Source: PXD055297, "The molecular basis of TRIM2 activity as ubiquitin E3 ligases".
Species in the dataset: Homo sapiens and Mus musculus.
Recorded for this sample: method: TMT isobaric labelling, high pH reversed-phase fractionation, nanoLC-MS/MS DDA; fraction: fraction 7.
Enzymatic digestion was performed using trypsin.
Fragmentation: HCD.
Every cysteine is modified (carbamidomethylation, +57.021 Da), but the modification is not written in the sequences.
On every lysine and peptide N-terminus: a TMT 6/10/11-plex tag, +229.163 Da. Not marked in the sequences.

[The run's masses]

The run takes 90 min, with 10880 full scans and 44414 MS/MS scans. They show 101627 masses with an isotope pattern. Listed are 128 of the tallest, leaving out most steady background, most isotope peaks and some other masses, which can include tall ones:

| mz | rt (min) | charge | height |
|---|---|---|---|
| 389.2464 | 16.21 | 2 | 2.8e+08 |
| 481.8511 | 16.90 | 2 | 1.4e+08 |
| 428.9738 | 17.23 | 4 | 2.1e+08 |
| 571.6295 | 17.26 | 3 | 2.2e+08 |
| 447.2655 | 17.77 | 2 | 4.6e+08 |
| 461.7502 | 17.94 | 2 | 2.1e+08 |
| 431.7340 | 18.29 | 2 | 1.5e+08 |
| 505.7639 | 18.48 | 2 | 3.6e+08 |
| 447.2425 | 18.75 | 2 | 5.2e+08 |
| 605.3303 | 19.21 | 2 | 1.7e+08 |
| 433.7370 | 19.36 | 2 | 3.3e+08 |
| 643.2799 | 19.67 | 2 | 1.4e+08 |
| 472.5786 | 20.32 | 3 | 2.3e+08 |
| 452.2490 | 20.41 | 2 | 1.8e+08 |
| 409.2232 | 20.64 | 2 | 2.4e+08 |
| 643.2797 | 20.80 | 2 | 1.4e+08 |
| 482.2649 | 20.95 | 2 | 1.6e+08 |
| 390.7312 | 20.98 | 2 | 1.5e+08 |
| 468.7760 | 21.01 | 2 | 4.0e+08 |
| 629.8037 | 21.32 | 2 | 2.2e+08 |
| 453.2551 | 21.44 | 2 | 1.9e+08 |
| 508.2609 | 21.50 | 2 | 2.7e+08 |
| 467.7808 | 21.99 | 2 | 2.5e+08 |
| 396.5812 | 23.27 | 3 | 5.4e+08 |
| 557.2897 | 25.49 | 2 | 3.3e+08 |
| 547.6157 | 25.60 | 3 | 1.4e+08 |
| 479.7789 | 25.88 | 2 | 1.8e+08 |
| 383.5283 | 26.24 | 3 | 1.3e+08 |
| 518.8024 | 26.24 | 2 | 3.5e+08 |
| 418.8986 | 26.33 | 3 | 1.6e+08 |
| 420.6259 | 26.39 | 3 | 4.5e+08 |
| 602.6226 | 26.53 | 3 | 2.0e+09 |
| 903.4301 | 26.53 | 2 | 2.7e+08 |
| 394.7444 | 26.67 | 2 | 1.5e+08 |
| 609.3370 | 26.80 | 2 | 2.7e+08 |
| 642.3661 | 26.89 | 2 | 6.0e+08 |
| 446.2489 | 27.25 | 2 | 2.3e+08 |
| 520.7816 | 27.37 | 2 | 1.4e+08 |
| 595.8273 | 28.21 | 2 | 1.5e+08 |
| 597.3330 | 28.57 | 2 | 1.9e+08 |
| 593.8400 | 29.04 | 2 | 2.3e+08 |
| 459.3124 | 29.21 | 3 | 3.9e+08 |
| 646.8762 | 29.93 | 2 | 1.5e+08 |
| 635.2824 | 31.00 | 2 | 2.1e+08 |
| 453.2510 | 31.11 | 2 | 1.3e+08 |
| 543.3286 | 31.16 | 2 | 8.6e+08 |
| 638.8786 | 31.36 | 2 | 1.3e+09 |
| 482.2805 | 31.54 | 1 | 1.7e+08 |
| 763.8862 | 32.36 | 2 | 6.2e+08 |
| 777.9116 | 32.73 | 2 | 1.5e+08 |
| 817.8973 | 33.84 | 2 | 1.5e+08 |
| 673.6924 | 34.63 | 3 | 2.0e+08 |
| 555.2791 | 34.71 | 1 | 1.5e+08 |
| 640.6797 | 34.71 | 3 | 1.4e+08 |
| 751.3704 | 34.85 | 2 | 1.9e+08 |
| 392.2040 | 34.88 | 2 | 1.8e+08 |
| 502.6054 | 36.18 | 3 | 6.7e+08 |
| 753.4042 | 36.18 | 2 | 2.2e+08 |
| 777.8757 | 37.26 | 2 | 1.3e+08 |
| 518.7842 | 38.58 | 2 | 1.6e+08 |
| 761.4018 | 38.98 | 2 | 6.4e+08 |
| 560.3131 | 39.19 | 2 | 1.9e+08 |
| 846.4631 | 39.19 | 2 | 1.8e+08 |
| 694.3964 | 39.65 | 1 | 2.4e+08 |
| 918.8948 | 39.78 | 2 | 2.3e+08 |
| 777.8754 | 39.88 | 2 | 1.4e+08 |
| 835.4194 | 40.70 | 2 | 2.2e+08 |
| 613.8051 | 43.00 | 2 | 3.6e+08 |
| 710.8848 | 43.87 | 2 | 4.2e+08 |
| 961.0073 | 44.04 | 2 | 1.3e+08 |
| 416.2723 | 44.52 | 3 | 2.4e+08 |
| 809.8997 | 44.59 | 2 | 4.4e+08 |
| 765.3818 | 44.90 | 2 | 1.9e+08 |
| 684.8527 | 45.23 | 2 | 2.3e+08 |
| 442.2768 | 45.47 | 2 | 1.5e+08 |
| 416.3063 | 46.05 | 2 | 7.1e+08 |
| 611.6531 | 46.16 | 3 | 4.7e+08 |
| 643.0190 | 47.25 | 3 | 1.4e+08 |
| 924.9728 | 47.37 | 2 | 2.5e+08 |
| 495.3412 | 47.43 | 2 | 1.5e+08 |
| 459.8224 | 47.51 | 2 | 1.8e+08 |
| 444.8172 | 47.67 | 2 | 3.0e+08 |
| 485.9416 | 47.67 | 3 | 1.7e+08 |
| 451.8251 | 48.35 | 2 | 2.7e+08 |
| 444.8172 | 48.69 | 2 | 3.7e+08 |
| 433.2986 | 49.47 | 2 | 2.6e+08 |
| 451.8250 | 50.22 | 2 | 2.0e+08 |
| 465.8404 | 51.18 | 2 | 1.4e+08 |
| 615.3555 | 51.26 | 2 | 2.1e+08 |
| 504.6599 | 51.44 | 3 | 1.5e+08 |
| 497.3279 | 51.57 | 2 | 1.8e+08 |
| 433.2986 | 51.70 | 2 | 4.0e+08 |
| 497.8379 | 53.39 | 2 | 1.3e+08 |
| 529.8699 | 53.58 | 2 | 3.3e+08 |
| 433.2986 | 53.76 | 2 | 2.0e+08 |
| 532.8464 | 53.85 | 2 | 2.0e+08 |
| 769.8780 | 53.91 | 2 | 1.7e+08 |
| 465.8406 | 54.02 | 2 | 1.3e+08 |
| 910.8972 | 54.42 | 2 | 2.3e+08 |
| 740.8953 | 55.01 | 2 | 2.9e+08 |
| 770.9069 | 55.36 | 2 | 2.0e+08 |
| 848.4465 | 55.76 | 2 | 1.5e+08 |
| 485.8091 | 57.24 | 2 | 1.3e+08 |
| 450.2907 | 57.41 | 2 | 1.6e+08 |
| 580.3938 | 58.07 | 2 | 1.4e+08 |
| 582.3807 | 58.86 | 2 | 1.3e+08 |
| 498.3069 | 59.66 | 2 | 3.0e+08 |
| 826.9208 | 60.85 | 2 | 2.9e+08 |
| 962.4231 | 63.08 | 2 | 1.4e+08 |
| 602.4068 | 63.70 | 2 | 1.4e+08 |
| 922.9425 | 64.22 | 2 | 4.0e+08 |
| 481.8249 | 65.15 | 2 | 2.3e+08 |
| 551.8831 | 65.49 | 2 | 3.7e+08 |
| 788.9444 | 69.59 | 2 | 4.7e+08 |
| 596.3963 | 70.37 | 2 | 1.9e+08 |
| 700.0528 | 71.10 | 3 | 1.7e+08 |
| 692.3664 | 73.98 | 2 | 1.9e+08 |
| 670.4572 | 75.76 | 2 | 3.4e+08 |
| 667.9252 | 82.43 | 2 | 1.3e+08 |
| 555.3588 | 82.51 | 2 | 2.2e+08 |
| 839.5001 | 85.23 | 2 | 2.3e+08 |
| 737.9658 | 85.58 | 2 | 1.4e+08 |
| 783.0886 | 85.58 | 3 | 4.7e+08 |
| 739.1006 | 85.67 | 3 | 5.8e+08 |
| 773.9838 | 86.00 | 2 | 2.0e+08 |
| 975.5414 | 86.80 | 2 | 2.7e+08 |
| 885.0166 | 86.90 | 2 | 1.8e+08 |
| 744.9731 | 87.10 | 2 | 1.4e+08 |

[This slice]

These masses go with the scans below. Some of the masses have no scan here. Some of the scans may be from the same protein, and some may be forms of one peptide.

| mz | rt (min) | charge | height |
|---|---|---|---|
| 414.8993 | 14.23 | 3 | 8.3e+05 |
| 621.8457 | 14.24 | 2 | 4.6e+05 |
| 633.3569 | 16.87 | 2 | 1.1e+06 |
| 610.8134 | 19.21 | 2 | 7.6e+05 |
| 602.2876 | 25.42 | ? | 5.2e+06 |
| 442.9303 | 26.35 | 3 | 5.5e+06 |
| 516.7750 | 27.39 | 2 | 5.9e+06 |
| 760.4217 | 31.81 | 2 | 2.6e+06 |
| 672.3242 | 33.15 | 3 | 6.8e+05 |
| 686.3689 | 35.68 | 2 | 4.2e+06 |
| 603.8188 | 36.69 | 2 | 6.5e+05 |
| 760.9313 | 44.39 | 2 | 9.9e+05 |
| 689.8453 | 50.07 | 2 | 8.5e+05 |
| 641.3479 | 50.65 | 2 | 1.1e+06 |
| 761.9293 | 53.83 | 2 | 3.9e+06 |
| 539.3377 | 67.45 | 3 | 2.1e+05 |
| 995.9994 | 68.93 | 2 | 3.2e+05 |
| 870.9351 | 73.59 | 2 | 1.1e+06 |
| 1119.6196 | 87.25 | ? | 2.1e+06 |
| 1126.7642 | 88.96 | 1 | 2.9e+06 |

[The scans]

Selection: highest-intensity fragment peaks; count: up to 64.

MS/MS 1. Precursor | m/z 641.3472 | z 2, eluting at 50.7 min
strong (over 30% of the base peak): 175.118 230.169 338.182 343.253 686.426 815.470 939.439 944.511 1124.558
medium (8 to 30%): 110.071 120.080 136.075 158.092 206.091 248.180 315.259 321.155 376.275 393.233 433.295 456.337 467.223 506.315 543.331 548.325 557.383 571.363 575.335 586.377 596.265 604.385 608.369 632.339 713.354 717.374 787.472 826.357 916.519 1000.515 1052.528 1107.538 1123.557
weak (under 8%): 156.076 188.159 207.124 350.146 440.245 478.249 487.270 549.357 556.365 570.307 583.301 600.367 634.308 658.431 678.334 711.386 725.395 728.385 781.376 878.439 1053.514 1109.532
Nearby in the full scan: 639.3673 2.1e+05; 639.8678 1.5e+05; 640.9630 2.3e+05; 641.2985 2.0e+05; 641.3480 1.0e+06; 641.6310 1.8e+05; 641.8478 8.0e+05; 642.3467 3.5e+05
Best hit: LLTEEEYR, confident
Matched peaks: 136.075 (imm Y), 158.092 (y1-NH3), 175.118 (y1), 230.169 (intact tag), 315.259 (a1), 321.155 (y2-NH3), 338.182 (y2), 343.253 (b1), 456.337 (b2), 467.223 (y3), 557.383 (b3), 596.265 (y4), 632.339 (p-H2O²⁺), 658.431 (a4), 686.426 (b4), 787.472 (a5), 815.470 (b5), 826.357 (y6), 916.519 (a6), 939.439 (y7), 944.511 (b6)

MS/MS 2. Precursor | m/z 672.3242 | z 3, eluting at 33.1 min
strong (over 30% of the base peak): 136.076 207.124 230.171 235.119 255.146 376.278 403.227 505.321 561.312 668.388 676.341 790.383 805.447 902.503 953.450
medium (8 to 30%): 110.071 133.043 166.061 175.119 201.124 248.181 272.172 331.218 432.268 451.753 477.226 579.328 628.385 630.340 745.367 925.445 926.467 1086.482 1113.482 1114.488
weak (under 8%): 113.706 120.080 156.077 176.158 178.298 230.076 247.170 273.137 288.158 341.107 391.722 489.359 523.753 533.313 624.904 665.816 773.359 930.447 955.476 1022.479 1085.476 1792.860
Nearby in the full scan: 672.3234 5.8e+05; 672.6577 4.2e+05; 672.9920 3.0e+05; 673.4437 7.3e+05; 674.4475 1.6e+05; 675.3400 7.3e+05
Best hit: TTEN(deam)NYCPHYEK, confident
Matched peaks: 110.071 (imm H), 133.043 (imm C(cam)), 136.076 (imm Y), 207.124 (int. PH-CO), 230.171 (intact tag), 235.119 (int. PH), 331.218 (b1), 376.278 (y1), 403.227 (y4²⁺), 432.268 (b2), 451.753 (y5²⁺), 505.321 (y2), 533.313 (a3), 561.312 (b3), 668.388 (y3), 676.341 (b4), 773.359 (b5-NH3), 790.383 (b5), 805.447 (y4), 902.503 (y5), 953.450 (b6), 1113.482 (b7), 1114.488 (b7 M+1)

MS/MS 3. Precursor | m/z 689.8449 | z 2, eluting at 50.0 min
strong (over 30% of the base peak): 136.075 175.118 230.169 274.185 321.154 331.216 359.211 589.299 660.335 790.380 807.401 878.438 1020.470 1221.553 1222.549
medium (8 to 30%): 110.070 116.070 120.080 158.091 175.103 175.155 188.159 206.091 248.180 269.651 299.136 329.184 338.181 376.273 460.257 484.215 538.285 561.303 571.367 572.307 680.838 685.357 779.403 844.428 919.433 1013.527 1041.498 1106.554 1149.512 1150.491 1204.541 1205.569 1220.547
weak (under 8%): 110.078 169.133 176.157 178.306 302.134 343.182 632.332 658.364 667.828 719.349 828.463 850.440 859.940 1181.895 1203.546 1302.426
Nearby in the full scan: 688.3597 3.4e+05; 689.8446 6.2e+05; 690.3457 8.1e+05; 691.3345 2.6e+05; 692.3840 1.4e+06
Best hit: ETEAFAYYR, confident
Matched peaks: 120.080 (imm F), 136.075 (imm Y), 158.091 (y1-NH3), 175.118 (y1), 230.169 (intact tag), 302.134 (int. TEA), 321.154 (y2-NH3), 331.216 (a1), 338.181 (y2), 359.211 (b1), 460.257 (b2), 484.215 (y3-NH3), 561.303 (a3), 589.299 (b3), 660.335 (b4), 680.838 (p-H2O²⁺), 719.349 (y5), 779.403 (a5), 790.380 (y6), 807.401 (b5), 850.440 (a6), 878.438 (b6), 919.433 (y7), 1020.470 (y8), 1041.498 (b7)

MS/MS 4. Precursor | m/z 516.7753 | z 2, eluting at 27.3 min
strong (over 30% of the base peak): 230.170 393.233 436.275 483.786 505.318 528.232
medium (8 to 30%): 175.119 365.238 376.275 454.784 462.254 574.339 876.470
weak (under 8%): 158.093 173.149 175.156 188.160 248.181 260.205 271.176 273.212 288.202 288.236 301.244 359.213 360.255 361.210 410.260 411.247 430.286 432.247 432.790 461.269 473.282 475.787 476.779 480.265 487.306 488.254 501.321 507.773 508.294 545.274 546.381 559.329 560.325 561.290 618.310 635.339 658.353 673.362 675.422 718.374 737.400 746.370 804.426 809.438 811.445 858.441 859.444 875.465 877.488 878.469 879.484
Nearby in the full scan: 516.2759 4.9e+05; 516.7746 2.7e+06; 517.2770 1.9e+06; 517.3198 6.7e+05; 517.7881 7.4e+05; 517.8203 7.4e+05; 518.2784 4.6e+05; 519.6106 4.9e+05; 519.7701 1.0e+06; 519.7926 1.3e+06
Best hit: unidentified

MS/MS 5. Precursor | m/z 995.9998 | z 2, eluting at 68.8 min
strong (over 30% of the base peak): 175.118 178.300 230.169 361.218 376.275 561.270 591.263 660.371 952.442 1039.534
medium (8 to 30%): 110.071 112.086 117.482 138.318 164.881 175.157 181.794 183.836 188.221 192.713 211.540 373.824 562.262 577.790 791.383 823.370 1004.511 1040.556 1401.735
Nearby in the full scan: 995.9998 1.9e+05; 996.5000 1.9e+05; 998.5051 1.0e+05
Best hit: MDDISPVQTDALDSVR, probable
Matched peaks: 112.086 (imm R-NH3), 175.118 (y1), 230.169 (intact tag), 361.218 (b1), 591.263 (b3), 660.371 (y6), 791.383 (b5), 1004.511 (y9)

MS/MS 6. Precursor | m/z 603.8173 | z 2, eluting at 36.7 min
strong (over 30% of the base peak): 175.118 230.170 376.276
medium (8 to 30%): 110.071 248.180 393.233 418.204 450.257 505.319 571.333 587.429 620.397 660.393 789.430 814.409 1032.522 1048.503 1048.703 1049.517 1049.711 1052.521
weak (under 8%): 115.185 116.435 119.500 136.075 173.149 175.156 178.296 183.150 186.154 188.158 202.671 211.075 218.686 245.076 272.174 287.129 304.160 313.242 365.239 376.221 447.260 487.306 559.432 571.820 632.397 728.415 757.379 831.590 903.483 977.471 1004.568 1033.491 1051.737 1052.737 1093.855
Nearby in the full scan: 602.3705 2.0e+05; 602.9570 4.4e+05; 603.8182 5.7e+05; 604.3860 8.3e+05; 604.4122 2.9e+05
Best hit: YGPLENER, confident
Matched peaks: 136.075 (imm Y), 175.118 (y1), 230.170 (intact tag), 287.129 (y2-NH3), 304.160 (y2), 365.239 (a1), 393.233 (b1), 418.204 (y3), 450.257 (b2), 632.397 (a4), 660.393 (b4), 757.379 (y6), 789.430 (b5), 814.409 (y7), 903.483 (b6), 1032.522 (b7)

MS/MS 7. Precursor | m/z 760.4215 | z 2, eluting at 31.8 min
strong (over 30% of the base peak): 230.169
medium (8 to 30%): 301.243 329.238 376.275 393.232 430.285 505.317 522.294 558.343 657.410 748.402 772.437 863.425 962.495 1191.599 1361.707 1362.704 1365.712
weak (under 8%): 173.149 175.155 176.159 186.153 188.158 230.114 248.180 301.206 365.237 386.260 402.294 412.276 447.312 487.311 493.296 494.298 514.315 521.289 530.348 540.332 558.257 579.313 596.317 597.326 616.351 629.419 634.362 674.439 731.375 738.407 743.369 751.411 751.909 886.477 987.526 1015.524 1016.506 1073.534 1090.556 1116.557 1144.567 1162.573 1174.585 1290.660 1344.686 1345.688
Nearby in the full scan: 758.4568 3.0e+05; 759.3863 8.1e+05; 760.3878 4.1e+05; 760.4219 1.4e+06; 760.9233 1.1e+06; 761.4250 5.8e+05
Best hit: VTQVDNEEK, confident
Matched peaks: 230.114 (int. TQ), 230.169 (intact tag), 301.243 (a1), 329.238 (b1), 376.275 (y1), 402.294 (a2), 412.276 (b2-H2O), 430.285 (b2), 487.311 (y2-H2O), 505.317 (y2), 530.348 (a3), 540.332 (b3-H2O), 558.343 (b3), 616.351 (y3-H2O), 629.419 (a4), 634.362 (y3), 657.410 (b4), 731.375 (y4-NH3), 748.402 (y4), 751.411 (p-H2O²⁺), 751.909 (p-NH3²⁺), 772.437 (b5), 863.425 (y5), 886.477 (b6), 962.495 (y6), 987.526 (a7), 1015.524 (b7), 1073.534 (y7-NH3), 1090.556 (y7), 1144.567 (b8), 1174.585 (y8-NH3), 1191.599 (y8)

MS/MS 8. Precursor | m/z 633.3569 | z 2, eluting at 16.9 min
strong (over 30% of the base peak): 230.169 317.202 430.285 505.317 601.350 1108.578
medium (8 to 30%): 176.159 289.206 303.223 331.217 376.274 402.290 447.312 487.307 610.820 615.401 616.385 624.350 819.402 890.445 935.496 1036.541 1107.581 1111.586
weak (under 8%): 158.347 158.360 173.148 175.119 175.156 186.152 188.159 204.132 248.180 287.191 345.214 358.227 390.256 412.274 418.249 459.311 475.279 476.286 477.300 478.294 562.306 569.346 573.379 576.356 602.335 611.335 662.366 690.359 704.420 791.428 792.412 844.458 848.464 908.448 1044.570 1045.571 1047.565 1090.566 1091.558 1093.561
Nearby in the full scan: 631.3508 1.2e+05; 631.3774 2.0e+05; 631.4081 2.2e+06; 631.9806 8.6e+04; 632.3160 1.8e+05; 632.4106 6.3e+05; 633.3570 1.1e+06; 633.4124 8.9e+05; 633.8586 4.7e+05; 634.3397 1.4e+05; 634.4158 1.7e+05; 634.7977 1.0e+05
Best hit: TSGSQEAK, confident
Matched peaks: 230.169 (intact tag), 303.223 (a1), 331.217 (b1), 376.274 (y1), 390.256 (a2), 418.249 (b2), 430.285 (y2-NH3), 447.312 (y2), 562.306 (b4), 576.356 (y3), 624.350 (p-H2O²⁺), 662.366 (a5), 690.359 (b5), 704.420 (y4), 819.402 (b6), 848.464 (y6), 890.445 (b7), 935.496 (y7)

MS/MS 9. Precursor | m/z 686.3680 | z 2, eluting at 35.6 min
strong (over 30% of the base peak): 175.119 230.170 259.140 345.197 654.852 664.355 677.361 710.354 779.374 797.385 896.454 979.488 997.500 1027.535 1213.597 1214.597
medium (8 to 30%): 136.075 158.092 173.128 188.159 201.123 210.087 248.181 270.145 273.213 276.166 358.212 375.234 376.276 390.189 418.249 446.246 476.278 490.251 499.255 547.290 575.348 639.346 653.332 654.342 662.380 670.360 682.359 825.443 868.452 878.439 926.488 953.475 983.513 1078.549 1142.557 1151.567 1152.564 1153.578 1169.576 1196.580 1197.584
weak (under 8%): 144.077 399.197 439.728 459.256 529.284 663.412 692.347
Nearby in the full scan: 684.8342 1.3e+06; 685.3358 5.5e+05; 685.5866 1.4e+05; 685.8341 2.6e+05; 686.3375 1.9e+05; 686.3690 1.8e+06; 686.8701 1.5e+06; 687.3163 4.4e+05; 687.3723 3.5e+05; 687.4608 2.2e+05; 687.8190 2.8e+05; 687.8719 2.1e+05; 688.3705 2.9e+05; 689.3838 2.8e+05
Best hit: DTTYSVTVTR, confident
Matched peaks: 136.075 (imm Y), 158.092 (y1-NH3), 173.128 (int. VT-CO), 175.119 (y1), 201.123 (int. VT), 230.170 (intact tag), 259.140 (y2-NH3), 276.166 (y2), 345.197 (b1), 358.212 (y3-NH3), 375.234 (y3), 418.249 (a2), 446.246 (b2), 459.256 (y4-NH3), 476.278 (y4), 529.284 (b3-H2O), 547.290 (b3), 575.348 (y5), 662.380 (y6), 677.361 (p-H2O²⁺), 682.359 (a4), 692.347 (b4-H2O), 710.354 (b4), 779.374 (b5-H2O), 797.385 (b5), 825.443 (y7), 868.452 (a6), 878.439 (b6-H2O), 896.454 (b6), 926.488 (y8), 979.488 (b7-H2O), 997.500 (b7), 1027.535 (y9), 1078.549 (b8-H2O)

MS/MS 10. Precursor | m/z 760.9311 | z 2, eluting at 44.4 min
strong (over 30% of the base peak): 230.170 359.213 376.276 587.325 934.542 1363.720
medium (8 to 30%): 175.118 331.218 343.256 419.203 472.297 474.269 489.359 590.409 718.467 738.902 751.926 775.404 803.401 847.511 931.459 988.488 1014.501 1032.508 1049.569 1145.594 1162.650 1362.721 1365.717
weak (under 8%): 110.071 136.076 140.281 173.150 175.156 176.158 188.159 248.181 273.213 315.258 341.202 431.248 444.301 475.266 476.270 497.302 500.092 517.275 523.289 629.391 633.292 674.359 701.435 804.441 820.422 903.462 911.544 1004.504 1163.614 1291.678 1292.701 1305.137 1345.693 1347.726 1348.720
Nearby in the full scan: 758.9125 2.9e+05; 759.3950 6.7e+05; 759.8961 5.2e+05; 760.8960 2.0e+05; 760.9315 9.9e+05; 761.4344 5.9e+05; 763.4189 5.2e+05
Best hit: ELDSEQTLK, confident
Matched peaks: 230.170 (intact tag), 331.218 (a1), 359.213 (b1), 376.276 (y1), 444.301 (a2), 472.297 (b2), 489.359 (y2), 587.325 (b3), 590.409 (y3), 674.359 (b4), 701.435 (y4-NH3), 718.467 (y4), 751.926 (p-H2O²⁺), 775.404 (a5), 803.401 (b5), 847.511 (y5), 903.462 (a6), 931.459 (b6), 934.542 (y6), 1014.501 (b7-H2O), 1032.508 (b7), 1049.569 (y7), 1145.594 (b8), 1162.650 (y8)

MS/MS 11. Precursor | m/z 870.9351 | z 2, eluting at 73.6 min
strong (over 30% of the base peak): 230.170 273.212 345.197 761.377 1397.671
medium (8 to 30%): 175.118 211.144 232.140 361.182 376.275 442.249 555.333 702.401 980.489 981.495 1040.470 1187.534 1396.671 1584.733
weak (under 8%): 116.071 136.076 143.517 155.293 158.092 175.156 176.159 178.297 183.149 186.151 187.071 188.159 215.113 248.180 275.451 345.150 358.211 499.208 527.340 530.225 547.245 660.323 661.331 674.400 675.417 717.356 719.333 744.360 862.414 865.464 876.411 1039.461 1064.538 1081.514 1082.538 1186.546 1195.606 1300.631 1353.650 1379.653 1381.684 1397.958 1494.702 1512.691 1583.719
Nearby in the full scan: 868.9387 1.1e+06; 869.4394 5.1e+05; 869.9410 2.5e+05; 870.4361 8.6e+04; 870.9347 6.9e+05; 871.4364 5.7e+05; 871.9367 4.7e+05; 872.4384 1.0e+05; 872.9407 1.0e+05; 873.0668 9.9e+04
Best hit: DPLFYDTLGEEGR, confident
Matched peaks: 136.076 (imm Y), 158.092 (y1-NH3), 175.118 (y1), 183.149 (int. PL-CO), 187.071 (int. GE), 211.144 (int. PL), 215.113 (y2-NH3), 230.170 (intact tag), 232.140 (y2), 345.197 (b1), 358.211 (int. PLF), 361.182 (y3), 442.249 (b2), 527.340 (a3), 530.225 (y5-NH3), 547.245 (y5), 555.333 (b3), 702.401 (b4), 761.377 (y7), 862.414 (p-NH3²⁺), 865.464 (b5), 876.411 (y8), 980.489 (b6), 981.495 (b6 M+1), 1039.461 (y9), 1379.653 (y12-NH3), 1396.671 (y12)

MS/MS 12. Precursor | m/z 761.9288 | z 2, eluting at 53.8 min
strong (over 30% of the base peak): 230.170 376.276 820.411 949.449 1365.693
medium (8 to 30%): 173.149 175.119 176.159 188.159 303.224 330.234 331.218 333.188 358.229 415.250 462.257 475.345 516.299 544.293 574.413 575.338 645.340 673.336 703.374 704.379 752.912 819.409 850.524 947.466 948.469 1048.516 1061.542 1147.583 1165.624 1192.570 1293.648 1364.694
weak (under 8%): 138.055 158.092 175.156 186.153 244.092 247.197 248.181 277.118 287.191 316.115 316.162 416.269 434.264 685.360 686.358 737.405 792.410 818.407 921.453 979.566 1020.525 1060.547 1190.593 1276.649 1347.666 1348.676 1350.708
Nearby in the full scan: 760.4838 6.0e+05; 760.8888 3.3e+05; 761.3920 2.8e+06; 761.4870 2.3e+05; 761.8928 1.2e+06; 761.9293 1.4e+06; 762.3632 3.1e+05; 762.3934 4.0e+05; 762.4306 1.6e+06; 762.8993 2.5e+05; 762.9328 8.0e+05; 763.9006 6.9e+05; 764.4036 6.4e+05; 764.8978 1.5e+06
Best hit: QGEEFEVVK, confident
Matched peaks: 230.170 (intact tag), 316.115 (int. GEE), 330.234 (a1), 358.229 (b1), 376.276 (y1), 415.250 (b2), 475.345 (y2), 516.299 (a3), 544.293 (b3), 574.413 (y3), 645.340 (a4), 673.336 (b4), 792.410 (a5), 820.411 (b5), 850.524 (y5), 921.453 (a6), 949.449 (b6), 979.566 (y6), 1020.525 (a7), 1048.516 (b7), 1147.583 (b8), 1165.624 (y8)

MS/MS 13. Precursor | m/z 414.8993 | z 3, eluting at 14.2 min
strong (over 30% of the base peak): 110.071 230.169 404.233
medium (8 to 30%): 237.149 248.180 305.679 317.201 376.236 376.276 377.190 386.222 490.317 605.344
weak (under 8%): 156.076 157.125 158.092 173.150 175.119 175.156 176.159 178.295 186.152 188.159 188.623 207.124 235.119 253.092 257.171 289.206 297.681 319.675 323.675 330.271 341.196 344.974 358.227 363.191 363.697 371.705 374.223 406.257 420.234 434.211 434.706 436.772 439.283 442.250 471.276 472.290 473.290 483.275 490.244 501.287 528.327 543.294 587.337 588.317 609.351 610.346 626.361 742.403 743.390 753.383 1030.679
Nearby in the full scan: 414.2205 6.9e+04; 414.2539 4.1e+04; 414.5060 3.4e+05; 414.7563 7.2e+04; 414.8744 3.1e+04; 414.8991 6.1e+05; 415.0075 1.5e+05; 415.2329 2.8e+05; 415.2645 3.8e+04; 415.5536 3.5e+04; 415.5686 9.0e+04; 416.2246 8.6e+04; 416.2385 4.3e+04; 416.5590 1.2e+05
Best hit: SSPHDNK, confident
Matched peaks: 110.071 (imm H), 207.124 (int. PH-CO), 230.169 (intact tag), 235.119 (int. PH), 237.149 (y2-NH3²⁺), 253.092 (int. HD), 289.206 (a1), 317.201 (b1), 319.675 (b4²⁺), 363.191 (y4-NH3²⁺), 371.705 (y4²⁺), 376.236 (a2), 376.276 (y1), 377.190 (b5²⁺), 386.222 (b2-H2O), 404.233 (b2), 420.234 (y5²⁺), 434.211 (b6²⁺), 473.290 (a3), 483.275 (b3-H2O), 490.317 (y2), 501.287 (b3), 587.337 (y3-H2O), 588.317 (y3-NH3), 605.344 (y3), 742.403 (y4)

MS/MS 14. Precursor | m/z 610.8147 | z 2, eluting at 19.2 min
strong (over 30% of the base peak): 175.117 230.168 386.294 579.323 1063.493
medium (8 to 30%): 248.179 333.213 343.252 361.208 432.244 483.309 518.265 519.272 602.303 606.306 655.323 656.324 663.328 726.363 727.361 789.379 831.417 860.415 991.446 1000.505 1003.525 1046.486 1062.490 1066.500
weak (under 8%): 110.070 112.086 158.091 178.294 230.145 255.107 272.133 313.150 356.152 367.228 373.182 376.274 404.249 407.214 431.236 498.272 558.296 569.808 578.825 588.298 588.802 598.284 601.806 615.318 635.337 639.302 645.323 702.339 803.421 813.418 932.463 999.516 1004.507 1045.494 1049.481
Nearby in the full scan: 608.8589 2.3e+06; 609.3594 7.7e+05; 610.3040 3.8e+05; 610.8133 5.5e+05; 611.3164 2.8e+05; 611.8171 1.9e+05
Best hit: MASSGPATNR, confident
Matched peaks: 112.086 (imm R-NH3), 158.091 (y1-NH3), 175.117 (y1), 230.168 (intact tag), 272.133 (y2-NH3), 313.150 (int. SGPA), 333.213 (a1), 361.208 (b1), 373.182 (y3-NH3), 404.249 (a2), 432.244 (b2), 519.272 (b3), 558.296 (y5), 588.298 (b4-H2O), 598.284 (y6-NH3), 601.806 (p-H2O²⁺), 602.303 (p-NH3²⁺), 606.306 (b4), 615.318 (y6), 635.337 (a5), 645.323 (b5-H2O), 663.328 (b5), 789.379 (y8), 803.421 (a7), 831.417 (b7), 860.415 (y9), 932.463 (b8)

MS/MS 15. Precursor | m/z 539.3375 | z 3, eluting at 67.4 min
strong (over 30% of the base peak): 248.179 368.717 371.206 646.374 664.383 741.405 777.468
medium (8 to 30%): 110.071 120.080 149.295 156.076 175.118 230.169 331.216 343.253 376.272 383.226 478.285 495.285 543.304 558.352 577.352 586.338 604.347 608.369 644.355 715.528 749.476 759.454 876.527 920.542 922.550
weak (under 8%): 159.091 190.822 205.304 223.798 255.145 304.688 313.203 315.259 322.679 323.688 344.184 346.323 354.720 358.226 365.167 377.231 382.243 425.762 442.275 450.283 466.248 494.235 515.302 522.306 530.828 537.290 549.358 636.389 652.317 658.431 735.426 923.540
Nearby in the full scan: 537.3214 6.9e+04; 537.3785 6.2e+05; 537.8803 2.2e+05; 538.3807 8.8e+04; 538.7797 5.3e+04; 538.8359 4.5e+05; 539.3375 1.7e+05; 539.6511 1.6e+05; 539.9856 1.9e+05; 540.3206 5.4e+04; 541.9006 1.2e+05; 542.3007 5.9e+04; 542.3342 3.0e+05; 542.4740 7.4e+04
Best hit: unidentified

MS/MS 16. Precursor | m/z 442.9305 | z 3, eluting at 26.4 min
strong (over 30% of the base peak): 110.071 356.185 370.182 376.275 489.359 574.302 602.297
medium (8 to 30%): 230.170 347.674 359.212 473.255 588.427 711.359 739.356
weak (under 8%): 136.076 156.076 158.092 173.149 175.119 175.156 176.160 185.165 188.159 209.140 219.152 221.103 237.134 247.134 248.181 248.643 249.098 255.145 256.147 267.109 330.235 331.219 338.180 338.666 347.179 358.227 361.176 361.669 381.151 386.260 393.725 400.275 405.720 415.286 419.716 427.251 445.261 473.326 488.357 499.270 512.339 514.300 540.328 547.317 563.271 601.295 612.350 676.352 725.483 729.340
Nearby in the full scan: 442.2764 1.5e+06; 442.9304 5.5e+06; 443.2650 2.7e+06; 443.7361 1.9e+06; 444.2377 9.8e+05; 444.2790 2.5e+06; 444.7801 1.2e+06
Best hit: ENEHVLK, confident
Matched peaks: 110.071 (imm H), 209.140 (int. HV-CO), 230.170 (intact tag), 237.134 (int. HV), 249.098 (int. EH-H2O), 267.109 (int. EH), 331.219 (a1), 359.212 (b1), 361.176 (b4-H2O²⁺), 361.669 (b4-NH3²⁺), 370.182 (b4²⁺), 376.275 (y1), 381.151 (int. NEH), 419.716 (b5²⁺), 445.261 (a2), 473.255 (b2), 489.359 (y2), 574.302 (a3), 588.427 (y3), 602.297 (b3), 711.359 (a4), 725.483 (y4), 739.356 (b4)

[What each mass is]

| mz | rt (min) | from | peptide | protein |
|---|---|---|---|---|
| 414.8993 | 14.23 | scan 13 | SSPHDNK | Sars1 |
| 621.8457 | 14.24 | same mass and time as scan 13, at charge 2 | SSPHDNK | Sars1 |
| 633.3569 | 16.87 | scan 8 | TSGSQEAK | Dpy19l4 |
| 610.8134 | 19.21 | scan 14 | MASSGPATNR | Mga |
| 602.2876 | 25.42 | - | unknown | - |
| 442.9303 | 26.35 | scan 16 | ENEHVLK | Dpy19l4 (or a close relative) |
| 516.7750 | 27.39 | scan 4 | unknown | - |
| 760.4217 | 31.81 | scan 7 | VTQVDNEEK | Nemp1 |
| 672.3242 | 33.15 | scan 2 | TTEN(deam)NYCPHYEK | Efnb1 |
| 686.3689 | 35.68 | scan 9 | DTTYSVTVTR | Nemp1 |
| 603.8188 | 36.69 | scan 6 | YGPLENER | Nemp1 |
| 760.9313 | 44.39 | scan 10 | ELDSEQTLK | Mga |
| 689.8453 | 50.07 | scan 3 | ETEAFAYYR | Mga |
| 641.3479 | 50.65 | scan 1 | LLTEEEYR | Nemp1 |
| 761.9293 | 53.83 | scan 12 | QGEEFEVVK | Rexo4 |
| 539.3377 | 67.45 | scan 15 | unknown | - |
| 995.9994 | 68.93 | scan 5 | MDDISPVQTDALDSVR | Mga |
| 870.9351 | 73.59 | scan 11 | DPLFYDTLGEEGR | Mga |
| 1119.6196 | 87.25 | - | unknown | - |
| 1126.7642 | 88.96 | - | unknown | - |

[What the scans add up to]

- Scans 1, 6, 7 and 9: 4 peptides of Nuclear envelope integral membrane protein 1 (Nemp1, Q6ZQE4). These scans cover residues 93-101, 146-155, 266-273 and 339-346 of its 437 residues.
- Scans 3, 5, 10, 11 and 14: 5 peptides of MAX gene-associated protein (Mga, A2AWL7). These scans cover residues 1104-1116, 1276-1284, 1419-1434, 1496-1505 and 2356-2364 of its 3003 residues.
- Scans 8 and 16: 2 peptides of Probable C-mannosyltransferase DPY19L4 (Dpy19l4, A2AJQ3). These scans cover residues 19-26 and 373-379 of its 722 residues. 1 of the peptides could also come from a close relative.